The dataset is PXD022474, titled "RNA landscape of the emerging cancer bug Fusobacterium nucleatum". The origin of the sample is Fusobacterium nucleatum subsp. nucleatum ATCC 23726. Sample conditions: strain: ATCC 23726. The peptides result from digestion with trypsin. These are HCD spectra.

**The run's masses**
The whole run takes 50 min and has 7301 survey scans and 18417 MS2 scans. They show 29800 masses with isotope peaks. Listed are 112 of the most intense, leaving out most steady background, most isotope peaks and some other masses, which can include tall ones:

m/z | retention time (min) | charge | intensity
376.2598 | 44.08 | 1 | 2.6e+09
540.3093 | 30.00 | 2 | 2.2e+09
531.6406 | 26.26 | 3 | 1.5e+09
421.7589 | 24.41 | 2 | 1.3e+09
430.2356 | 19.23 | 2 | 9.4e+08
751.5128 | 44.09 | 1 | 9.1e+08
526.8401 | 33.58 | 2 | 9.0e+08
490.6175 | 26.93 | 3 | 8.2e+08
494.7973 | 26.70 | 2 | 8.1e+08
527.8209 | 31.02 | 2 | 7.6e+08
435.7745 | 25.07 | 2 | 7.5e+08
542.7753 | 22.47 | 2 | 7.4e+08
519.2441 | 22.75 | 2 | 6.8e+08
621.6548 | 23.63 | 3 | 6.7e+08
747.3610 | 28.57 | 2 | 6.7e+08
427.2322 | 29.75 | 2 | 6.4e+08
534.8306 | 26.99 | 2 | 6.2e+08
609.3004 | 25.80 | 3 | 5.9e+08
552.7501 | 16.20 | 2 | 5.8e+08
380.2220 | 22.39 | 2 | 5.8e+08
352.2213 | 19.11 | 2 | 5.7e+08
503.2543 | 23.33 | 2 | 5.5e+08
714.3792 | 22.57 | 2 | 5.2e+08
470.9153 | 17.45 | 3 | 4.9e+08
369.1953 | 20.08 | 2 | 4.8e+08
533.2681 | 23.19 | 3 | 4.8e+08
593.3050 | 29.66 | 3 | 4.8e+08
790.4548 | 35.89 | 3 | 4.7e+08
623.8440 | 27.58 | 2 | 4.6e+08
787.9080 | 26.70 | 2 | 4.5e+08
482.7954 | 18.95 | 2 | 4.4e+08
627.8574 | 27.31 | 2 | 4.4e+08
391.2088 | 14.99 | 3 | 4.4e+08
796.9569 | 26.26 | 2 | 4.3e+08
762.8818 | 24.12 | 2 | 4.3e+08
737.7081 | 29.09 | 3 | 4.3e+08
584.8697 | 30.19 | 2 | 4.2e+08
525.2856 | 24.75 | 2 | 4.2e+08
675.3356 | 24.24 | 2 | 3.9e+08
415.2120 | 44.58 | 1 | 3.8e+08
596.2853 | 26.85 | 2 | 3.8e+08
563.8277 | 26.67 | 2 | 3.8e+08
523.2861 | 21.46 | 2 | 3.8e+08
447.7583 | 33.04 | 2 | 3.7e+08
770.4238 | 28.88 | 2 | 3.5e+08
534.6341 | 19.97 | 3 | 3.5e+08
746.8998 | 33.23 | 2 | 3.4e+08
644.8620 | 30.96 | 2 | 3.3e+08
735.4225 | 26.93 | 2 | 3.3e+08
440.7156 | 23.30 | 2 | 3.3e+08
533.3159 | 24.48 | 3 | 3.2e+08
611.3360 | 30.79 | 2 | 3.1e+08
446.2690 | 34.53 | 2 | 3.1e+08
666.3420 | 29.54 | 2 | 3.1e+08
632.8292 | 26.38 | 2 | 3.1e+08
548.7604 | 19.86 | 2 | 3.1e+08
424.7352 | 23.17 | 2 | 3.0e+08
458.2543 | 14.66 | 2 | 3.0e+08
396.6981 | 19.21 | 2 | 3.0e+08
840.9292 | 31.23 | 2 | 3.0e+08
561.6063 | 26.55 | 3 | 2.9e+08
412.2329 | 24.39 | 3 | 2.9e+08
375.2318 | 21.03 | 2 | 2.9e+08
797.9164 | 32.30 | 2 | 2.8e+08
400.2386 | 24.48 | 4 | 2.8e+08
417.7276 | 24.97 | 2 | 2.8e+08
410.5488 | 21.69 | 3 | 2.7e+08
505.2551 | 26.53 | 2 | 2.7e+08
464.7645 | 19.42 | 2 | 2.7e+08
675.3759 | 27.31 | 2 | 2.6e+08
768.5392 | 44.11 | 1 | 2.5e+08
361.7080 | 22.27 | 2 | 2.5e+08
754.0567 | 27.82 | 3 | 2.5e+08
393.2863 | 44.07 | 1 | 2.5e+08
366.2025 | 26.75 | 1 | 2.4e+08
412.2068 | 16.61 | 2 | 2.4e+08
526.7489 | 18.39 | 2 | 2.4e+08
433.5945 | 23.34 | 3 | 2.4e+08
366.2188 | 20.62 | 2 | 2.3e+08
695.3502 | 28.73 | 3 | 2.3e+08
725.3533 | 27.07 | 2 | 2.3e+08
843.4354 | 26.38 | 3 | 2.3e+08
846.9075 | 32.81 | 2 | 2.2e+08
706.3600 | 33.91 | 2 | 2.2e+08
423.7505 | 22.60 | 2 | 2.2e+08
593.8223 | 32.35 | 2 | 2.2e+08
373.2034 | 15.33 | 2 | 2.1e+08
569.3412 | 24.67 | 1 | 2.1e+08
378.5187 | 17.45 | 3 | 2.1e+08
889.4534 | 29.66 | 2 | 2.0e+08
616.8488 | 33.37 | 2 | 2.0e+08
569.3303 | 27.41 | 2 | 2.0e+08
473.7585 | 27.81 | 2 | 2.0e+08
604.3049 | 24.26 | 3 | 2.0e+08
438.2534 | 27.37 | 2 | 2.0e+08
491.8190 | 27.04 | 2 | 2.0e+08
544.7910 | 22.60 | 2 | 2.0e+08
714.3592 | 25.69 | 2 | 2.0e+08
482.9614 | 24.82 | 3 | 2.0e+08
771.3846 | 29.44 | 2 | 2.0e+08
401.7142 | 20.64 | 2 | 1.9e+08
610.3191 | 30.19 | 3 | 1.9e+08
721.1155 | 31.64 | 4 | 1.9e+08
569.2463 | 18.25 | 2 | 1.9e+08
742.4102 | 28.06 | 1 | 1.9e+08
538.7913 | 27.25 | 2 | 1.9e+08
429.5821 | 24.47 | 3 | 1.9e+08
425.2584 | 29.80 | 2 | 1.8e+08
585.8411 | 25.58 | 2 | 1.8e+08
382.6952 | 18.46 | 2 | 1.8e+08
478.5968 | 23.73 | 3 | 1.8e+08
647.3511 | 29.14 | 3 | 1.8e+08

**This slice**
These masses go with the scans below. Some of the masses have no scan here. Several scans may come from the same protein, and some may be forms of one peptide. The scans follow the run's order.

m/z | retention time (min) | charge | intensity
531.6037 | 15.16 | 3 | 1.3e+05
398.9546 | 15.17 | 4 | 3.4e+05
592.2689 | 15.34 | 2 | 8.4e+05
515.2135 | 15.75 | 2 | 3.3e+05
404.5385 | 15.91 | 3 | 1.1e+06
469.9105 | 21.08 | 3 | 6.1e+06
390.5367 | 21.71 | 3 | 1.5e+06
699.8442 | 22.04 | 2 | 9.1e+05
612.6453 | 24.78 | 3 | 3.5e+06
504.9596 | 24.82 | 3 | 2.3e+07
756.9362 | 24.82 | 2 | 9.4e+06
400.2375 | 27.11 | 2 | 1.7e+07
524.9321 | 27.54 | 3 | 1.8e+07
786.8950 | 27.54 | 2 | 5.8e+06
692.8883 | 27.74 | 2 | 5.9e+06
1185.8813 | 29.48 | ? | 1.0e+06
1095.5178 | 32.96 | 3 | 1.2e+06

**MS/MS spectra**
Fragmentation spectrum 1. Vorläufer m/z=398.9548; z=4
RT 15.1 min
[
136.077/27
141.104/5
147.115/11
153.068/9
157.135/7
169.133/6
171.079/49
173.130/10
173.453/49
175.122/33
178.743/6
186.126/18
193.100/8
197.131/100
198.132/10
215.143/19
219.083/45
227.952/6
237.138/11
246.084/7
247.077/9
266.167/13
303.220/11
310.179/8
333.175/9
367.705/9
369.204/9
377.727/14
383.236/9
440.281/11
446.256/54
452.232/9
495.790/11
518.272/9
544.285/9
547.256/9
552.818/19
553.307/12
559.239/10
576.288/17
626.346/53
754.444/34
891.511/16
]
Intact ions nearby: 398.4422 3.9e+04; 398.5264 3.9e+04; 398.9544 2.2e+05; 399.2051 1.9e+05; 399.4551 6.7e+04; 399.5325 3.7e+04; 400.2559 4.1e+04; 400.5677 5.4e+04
Annotated peaks: y1 at 175.122, y2 at 303.220, y3 at 440.281, y5 at 626.346, y6 at 754.444, y6^2 at 377.727, y7 at 891.511, y7^2 at 446.256, y8^2 at 495.790, y9^2 at 552.818, a2 at 215.143, internal HKGE at 452.232
Match: EIDMNVHKGEHKR
Chance of being right: 0.99

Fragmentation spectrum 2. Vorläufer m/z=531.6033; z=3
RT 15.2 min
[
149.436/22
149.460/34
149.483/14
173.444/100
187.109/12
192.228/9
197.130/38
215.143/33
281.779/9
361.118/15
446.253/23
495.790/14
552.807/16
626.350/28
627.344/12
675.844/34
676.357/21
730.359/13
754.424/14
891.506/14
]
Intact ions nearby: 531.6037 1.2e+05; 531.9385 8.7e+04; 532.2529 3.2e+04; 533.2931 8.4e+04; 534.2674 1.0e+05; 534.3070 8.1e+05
Same neutral mass as scan 1, in a different charge state and at about the same time. Shared peaks include that scan's y5, y7, y7^2, y8^2 and y9^2.
Annotated peaks: y5 at 626.350, y6 at 754.424, y7 at 891.506, y7^2 at 446.253, y8^2 at 495.790, y9^2 at 552.807, y11^2 at 675.844, a2 at 215.143, internal DMN at 361.118
Match: EIDMNVHKGEHKR
Chance of being right: 0.90

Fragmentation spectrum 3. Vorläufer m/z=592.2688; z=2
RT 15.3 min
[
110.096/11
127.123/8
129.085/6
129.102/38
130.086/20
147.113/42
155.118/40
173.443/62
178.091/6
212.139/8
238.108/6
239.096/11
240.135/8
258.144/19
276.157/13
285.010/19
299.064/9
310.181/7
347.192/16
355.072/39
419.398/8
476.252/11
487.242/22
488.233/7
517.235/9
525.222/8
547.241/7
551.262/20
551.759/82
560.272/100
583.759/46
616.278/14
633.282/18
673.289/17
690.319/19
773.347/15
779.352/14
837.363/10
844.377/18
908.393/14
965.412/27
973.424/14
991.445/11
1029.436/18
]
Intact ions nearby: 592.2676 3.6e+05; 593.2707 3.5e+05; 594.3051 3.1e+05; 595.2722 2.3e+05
Annotated peaks: y1 at 147.113, y2 at 276.157, y3 at 347.192, y9 at 1029.436, b1 at 155.118, b2 at 212.139, b5 at 633.282, b6 at 690.319, b8 at 908.393, y1-H2O at 129.102, y1-NH3 at 130.086, y2-H2O at 258.144, y7-CH4SO at 779.352, b6-NH3 at 673.289, b7-CH4SO at 773.347, b8-CH4SO at 844.377, b9-CH4SO at 973.424, a1 at 127.123, prec-CH4SO^2 at 560.272, prec-NH3^2 at 583.759
Match: [+26.0157]-KGEYEGM[+15.9949]AEK
Chance of being right: 0.90

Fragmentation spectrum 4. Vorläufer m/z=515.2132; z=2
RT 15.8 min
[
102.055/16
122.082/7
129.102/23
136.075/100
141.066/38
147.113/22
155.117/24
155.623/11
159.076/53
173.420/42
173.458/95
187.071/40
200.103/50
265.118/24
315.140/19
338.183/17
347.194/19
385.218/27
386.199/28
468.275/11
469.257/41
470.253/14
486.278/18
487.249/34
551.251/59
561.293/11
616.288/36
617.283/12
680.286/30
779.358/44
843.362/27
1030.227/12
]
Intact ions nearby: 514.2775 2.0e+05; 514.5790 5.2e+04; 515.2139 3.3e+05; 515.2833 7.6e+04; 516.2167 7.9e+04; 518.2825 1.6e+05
Annotated peaks: y1 at 147.113, y3 at 347.194, y5 at 551.251, y6 at 680.286, y7 at 843.362, b2 at 187.071, y1-H2O at 129.102, y5-CH4SO at 487.249, y7-CH4SO at 779.358, a2 at 159.076, Imm-E at 102.055, Imm-Y at 136.075
Match: GEYEGM[+15.9949]AEK
Chance of being right: 0.99

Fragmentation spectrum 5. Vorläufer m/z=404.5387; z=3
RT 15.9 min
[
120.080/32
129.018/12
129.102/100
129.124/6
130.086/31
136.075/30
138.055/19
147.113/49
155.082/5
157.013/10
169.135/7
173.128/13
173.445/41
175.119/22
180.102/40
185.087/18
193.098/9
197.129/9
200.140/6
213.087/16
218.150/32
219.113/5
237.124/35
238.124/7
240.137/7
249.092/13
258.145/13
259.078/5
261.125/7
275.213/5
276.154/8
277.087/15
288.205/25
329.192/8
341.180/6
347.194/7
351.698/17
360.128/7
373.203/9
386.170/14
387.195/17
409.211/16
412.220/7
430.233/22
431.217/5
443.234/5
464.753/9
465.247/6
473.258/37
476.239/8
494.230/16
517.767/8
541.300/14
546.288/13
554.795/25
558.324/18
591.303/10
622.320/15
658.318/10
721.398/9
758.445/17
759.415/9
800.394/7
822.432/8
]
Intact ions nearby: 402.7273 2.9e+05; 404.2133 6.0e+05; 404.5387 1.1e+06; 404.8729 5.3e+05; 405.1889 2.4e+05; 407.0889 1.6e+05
Annotated peaks: y1 at 147.113, y2 at 218.150, y3 at 347.194, y4 at 494.230, y5 at 622.320, y6 at 721.398, y7 at 822.432, y8^2 at 476.239, b2 at 261.125, y1-H2O at 129.102, y1-NH3 at 130.086, y2-H2O at 200.140, y5-CH4SO at 558.324, y7-CH4SO at 758.445, b2-CH4SO at 197.129
Match: IM[+15.9949]ETVKM[+15.9949]EAK
Chance of being right: 0.99

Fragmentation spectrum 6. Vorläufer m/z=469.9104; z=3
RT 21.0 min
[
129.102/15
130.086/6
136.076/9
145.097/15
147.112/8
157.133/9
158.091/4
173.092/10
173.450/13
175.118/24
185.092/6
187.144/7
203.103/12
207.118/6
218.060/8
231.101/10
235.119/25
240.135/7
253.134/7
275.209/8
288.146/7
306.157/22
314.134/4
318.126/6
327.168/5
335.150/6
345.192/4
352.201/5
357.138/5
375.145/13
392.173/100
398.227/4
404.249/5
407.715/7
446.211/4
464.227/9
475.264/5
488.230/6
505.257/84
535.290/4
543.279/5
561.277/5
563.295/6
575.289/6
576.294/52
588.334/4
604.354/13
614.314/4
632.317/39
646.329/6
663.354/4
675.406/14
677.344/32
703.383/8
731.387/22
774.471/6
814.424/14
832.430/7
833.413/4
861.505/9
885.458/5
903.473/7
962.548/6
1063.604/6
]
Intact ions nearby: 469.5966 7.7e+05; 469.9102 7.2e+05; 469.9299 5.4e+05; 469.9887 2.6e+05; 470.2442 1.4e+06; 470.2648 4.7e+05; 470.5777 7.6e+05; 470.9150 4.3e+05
Annotated peaks: y1 at 175.118, y2 at 335.150, y3 at 392.173, y4 at 505.257, y4^2 at 253.134, y5 at 576.294, y6 at 677.344, b3 at 306.157, b7 at 632.317, b8 at 731.387, b9 at 832.430, b10 at 903.473, y1-NH3 at 158.091, y2-NH3 at 318.126, y3-NH3 at 375.145, y4-NH3 at 488.230, y11-NH3^2 at 543.279, b9-H2O at 814.424, b9-H2O^2 at 407.715, b10-H2O at 885.458, internal TA-CO at 145.097, internal TA at 173.092, internal GC[+57.0215] at 218.060, internal PH at 235.119, internal PTAG at 327.168, internal PHPTAG at 561.277
Match: APHPTAGVTAIGC[+57.0215]R
Chance of being right: 0.98
Apparently also in the isolation window: ITETTSVASIEKK (3+, m/z 469.60): y1 at 147.112, y2 at 275.209, y3 at 404.249, y6 at 675.406, y7 at 774.471, y8 at 861.505, y10 at 1063.604

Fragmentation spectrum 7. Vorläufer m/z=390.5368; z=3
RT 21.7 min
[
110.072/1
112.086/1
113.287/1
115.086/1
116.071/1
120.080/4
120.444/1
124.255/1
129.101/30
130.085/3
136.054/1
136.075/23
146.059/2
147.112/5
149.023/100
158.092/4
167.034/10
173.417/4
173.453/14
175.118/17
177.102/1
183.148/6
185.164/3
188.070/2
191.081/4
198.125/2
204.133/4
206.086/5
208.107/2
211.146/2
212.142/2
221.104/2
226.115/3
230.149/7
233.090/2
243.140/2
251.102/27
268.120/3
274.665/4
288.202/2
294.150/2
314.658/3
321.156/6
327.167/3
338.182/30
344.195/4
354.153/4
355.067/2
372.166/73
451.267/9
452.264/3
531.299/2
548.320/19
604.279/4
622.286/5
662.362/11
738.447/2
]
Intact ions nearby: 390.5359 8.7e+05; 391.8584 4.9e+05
Annotated peaks: y1 at 175.118, y2 at 338.182, y3 at 451.267, y4 at 548.320, y4^2 at 274.665, y5 at 662.362, b5 at 622.286, y1-NH3 at 158.092, y2-NH3 at 321.156, y4-NH3 at 531.299, a2 at 251.102, internal TKN at 344.195, Imm-R-NH3 at 112.086, Imm-Y at 136.075
Match: DYTKNPIYR
Chance of being right: 0.99

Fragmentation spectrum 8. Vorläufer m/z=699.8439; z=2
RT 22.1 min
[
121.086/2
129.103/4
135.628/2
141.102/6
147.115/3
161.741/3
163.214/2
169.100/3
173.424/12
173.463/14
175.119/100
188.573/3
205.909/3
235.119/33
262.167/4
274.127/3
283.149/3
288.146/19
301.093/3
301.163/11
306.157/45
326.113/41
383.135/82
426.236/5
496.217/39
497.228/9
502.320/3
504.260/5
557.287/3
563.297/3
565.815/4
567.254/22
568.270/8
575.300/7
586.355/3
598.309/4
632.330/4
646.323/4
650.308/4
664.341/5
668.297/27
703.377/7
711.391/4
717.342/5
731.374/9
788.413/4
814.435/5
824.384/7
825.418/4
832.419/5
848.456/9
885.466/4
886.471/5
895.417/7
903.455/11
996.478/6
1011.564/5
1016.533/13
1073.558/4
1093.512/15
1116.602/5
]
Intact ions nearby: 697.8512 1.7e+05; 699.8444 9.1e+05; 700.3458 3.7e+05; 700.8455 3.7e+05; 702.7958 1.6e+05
Compared with scan 6, this peptide measures about 9.04 Da lighter. Shared peaks include that scan's b3, b8, b9, b10 and y1. Shifted by that mass: scan 6's y2 to 326.113, y3 to 383.135, y4 to 496.217, y5 to 567.254, y6 to 668.297.
Annotated peaks: y1 at 175.119, y2 at 326.113, y3 at 383.135, y4 at 496.217, y5 at 567.254, y6 at 668.297, y8 at 824.384, y9 at 895.417, y10 at 996.478, y11 at 1093.512, b2 at 169.100, b3 at 306.157, b5 at 504.260, b6 at 575.300, b8 at 731.374, b9 at 832.419, b10 at 903.455, b11 at 1016.533, b12 at 1073.558, b3-H2O at 288.146, b6-H2O at 557.287, b9-H2O at 814.435, b10-H2O at 885.466, a2 at 141.102, internal PH at 235.119, internal PTAGV at 426.236
Match: APHPTAGVTAIGC[+47.9847]R
Chance of being right: 0.90

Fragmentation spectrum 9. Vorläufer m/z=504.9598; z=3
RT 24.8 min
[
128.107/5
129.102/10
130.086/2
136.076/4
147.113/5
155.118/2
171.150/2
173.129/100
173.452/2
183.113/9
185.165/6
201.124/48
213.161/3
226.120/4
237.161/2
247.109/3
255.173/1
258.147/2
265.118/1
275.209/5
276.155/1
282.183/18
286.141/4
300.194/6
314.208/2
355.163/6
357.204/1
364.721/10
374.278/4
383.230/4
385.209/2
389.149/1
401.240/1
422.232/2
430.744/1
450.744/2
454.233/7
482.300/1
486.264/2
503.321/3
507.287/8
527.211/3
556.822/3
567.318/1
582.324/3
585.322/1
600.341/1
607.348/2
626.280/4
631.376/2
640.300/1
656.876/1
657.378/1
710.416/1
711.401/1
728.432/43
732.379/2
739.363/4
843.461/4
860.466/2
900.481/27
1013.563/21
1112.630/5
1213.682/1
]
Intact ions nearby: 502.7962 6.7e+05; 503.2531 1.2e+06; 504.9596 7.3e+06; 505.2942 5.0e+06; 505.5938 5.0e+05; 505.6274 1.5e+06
Annotated peaks: y1 at 147.113, y2 at 275.209, y3 at 374.278, y4 at 503.321, y5 at 631.376, y6 at 728.432, y6^2 at 364.721, y7 at 843.461, y7^2 at 422.232, y8 at 900.481, y8^2 at 450.744, y9 at 1013.563, y9^2 at 507.287, y10 at 1112.630, y10^2 at 556.822, y11 at 1213.682, y11^2 at 607.348, y12^2 at 656.876, b2 at 201.124, b3 at 300.194, b4 at 401.240, y1-H2O at 129.102, y1-NH3 at 130.086, y6-H2O at 710.416, y6-NH3 at 711.401, b2-H2O at 183.113, b3-H2O at 282.183, b4-H2O at 383.230, b5-H2O at 482.300, a2 at 173.129, internal VL-CO at 185.165, internal VL at 213.161, internal PQ at 226.120, internal LGD at 286.141, internal TVL at 314.208, internal PQE at 355.163, internal VLGD at 385.209, internal PQEV at 454.233, internal PQEVK at 582.324, y12^2 M+1 at 657.378
Match: TVVTVLGDPQEVKK
Chance of being right: 0.99

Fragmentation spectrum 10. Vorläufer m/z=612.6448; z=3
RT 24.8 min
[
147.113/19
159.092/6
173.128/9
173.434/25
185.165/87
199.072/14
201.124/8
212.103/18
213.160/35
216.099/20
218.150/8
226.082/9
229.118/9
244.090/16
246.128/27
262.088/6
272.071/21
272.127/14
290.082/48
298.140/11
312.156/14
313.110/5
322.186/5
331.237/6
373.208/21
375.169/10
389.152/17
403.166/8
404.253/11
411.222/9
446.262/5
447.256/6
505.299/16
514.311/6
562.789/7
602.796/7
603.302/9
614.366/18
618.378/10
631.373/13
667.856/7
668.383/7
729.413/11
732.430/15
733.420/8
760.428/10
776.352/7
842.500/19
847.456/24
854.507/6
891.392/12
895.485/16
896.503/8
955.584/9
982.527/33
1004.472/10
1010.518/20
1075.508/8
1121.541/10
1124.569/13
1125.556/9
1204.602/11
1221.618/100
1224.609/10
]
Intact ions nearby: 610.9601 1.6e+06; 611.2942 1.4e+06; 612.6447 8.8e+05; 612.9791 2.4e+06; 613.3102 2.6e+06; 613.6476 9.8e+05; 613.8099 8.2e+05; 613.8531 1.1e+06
Annotated peaks: y1 at 147.113, y2 at 218.150, y3 at 331.237, y4 at 446.262, y6 at 631.373, y7 at 760.428, y8 at 847.456, y9 at 1010.518, y10 at 1124.569, y10^2 at 562.789, y11 at 1221.618, y12^2 at 667.856, b2 at 213.160, y2-NH3 at 201.124, y11-NH3 at 1204.602, y11-NH3^2 at 602.796, a2 at 185.165, internal PNY at 375.169, internal VEC[+57.0215] at 389.152, internal EC[+57.0215]I at 403.166, y11-NH3^2 M+1 at 603.302
Match: IVEC[+57.0215]IPNYSEGKDLAK
Chance of being right: 0.99
Apparently also in the isolation window: NESYNLTGSIK (2+, m/z 613.31): y4 at 404.253, y5 at 505.299, y7 at 732.430, y9 at 982.527

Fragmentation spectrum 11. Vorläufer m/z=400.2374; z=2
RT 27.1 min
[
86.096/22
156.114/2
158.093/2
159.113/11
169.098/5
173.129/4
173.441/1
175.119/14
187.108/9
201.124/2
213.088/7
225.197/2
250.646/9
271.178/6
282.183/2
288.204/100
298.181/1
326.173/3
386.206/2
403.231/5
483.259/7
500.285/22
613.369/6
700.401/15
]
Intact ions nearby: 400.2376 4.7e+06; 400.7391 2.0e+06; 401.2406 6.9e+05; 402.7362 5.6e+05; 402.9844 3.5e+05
Annotated peaks: y1 at 175.119, y2 at 288.204, y3 at 403.231, y4 at 500.285, y4^2 at 250.646, y5 at 613.369, y6 at 700.401, b2 at 187.108, y1-NH3 at 158.093, y2-NH3 at 271.178, y3-NH3 at 386.206, y4-NH3 at 483.259, y5-H2O^2 at 298.181, b2-H2O at 169.098, b3-H2O at 282.183, a2 at 159.113, internal SL-CO at 173.129, internal SL at 201.124, internal PD at 213.088, internal LPD at 326.173, Imm-L/I at 86.096
Match: VSLPDIR
Chance of being right: 0.99

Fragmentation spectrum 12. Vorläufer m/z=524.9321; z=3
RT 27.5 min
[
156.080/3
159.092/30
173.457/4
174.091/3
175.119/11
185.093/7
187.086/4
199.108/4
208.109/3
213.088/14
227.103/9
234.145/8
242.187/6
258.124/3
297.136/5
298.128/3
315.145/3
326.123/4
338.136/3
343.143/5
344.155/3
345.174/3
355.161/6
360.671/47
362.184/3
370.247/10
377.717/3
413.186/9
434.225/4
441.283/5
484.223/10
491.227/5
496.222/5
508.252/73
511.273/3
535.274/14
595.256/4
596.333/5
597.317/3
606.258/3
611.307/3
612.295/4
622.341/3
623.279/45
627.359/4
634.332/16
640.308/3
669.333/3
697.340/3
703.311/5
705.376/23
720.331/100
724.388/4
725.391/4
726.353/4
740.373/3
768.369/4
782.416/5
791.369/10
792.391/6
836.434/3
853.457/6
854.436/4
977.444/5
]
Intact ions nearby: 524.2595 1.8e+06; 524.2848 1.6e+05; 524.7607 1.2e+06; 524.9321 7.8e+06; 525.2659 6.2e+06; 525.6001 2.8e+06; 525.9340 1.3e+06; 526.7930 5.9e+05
Annotated peaks: y1 at 175.119, y4 at 508.252, y5 at 623.279, y6 at 720.331, y6^2 at 360.671, y7 at 791.369, y8 at 977.444, b2 at 242.187, b3 at 370.247, b6 at 782.416, b7 at 853.457, y3-NH3 at 344.155, y4-NH3 at 491.227, y5-NH3 at 606.258, y6-NH3 at 703.311, b7-NH3 at 836.434, internal PD-CO at 185.093, internal PE-CO at 199.108, internal PD at 213.088, internal PE at 227.103, internal WA at 258.124, internal QPE at 355.161, internal PEWA at 484.223, Imm-W at 159.092
Match: LKQPEWAPDFGER
Chance of being right: 0.99

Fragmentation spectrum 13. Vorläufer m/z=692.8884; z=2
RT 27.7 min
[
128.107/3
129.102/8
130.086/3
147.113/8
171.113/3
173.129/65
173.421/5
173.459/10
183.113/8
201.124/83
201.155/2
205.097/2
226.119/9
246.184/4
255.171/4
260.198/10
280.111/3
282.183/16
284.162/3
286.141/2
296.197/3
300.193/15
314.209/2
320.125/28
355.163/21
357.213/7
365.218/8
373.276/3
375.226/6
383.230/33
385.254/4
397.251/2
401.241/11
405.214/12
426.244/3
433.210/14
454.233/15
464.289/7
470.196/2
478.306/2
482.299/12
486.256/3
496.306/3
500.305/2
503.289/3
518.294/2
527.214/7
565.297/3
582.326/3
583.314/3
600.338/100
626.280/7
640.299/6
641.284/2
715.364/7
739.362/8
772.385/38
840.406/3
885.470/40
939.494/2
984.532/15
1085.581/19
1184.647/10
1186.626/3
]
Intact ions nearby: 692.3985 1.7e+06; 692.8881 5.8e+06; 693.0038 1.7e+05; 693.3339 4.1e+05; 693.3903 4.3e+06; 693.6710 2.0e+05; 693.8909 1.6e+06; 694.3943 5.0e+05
Against scan 9, this peptide measures about 128.10 Da lighter. The peaks in common include that scan's b2, b3, b4 and y1. Shifted by that mass: that scan's y3 to 246.184 (y2 here), y4 to 375.226 (y3 here), y5 to 503.289 (y4 here), y6 to 600.338 (y5 here), y7 to 715.364 (y6 here).
Annotated peaks: y1 at 147.113, y2 at 246.184, y3 at 375.226, y4 at 503.289, y5 at 600.338, y6 at 715.364, y7 at 772.385, y8 at 885.470, y9 at 984.532, y10 at 1085.581, y11 at 1184.647, b2 at 201.124, b3 at 300.193, b4 at 401.241, b5 at 500.305, y1-H2O at 129.102, y1-NH3 at 130.086, y3-H2O at 357.213, y4-NH3 at 486.256, y5-H2O at 582.326, y5-NH3 at 583.314, b2-H2O at 183.113, b3-H2O at 282.183, b4-H2O at 383.230, b5-H2O at 482.299, a2 at 173.129, internal LG at 171.113, internal PQ at 226.119, internal LGD at 286.141, internal TVL-H2O at 296.197, internal TVL at 314.209, internal PQE at 355.163, internal PQEV at 454.233
Match: TVVTVLGDPQEVK
Chance of being right: 0.99

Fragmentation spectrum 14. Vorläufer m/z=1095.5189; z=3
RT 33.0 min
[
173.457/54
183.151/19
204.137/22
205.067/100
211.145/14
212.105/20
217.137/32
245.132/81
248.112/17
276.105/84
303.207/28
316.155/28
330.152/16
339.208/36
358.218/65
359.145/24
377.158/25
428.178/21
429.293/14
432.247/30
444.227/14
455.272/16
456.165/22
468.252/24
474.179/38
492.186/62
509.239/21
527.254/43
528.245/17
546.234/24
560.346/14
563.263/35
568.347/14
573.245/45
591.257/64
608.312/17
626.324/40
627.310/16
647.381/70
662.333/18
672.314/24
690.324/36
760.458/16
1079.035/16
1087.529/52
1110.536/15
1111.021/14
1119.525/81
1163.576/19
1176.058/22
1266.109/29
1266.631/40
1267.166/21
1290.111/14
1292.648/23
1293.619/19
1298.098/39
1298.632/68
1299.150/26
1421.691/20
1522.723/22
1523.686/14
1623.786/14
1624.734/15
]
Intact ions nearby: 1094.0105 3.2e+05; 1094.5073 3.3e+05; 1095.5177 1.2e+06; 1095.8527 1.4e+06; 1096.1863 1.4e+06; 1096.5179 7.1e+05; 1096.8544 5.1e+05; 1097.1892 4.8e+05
Annotated peaks: y2 at 204.137, y3 at 303.207, y4 at 432.247, y5 at 560.346, y6 at 647.381, y7 at 760.458, y10 at 1163.576, y11 at 1292.648, y12 at 1421.691, y13 at 1522.723, y14 at 1623.786, y19^2 at 1119.525, y20^2 at 1176.058, y22^2 at 1298.098, b2 at 205.067, b3 at 276.105, b4 at 377.158, b5 at 492.186, b6 at 591.257, b7 at 690.324, y19-CH4SO^2 at 1087.529, y19-H2O^2 at 1110.536, y19-NH3^2 at 1111.021, b3-CH4SO at 212.105, b4-H2O at 359.145, b5-H2O at 474.179, b6-CH4SO at 527.254, b6-H2O at 573.245, b7-CH4SO at 626.324, b7-H2O at 672.314, a3 at 248.112, internal TDV at 316.155, internal PIQ at 339.208, internal PFL at 358.218, internal PFLP at 455.272, internal PIQE at 468.252
Match: M[+15.9949]GATDVVPFLPIQEM[+15.9949]TTEEC[+57.0215]NEISKEVGK
Chance of being right: 0.90

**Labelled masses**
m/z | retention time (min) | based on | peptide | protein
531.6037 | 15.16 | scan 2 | EIDMNVHKGEHKR | ftcD
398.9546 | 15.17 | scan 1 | EIDMNVHKGEHKR | ftcD
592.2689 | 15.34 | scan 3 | [+26.0157]-KGEYEGM[+15.9949]AEK | ftcD
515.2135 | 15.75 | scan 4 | GEYEGM[+15.9949]AEK | ftcD
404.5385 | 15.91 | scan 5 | IM[+15.9949]ETVKM[+15.9949]EAK | ftcD
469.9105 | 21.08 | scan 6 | APHPTAGVTAIGC[+57.0215]R | ftcD
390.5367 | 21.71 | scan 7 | DYTKNPIYR | ftcD
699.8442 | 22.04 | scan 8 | APHPTAGVTAIGC[+47.9847]R | ftcD
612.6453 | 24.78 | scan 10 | IVEC[+57.0215]IPNYSEGKDLAK | ftcD
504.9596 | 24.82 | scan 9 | TVVTVLGDPQEVKK | ftcD
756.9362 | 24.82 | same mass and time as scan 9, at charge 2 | TVVTVLGDPQEVKK | ftcD
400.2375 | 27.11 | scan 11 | VSLPDIR | ftcD
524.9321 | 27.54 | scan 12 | LKQPEWAPDFGER | ftcD
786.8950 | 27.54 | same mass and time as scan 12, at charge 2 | LKQPEWAPDFGER | ftcD
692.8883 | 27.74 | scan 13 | TVVTVLGDPQEVK | ftcD
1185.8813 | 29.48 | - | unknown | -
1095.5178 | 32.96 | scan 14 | M[+15.9949]GATDVVPFLPIQEM[+15.9949]TTEEC[+57.0215]NEISKEVGK | ftcD

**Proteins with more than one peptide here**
- Scans 1, 2, 3, 4, 5, 6, 7, 8, 9, 10, 11, 12, 13 and 14: 12 peptides of glutamate formimidoyltransferase (ftcD, D5RBK0). These scans cover residues 4-19, 47-60, 72-113, 136-179 and 235-253 of its 321 residues.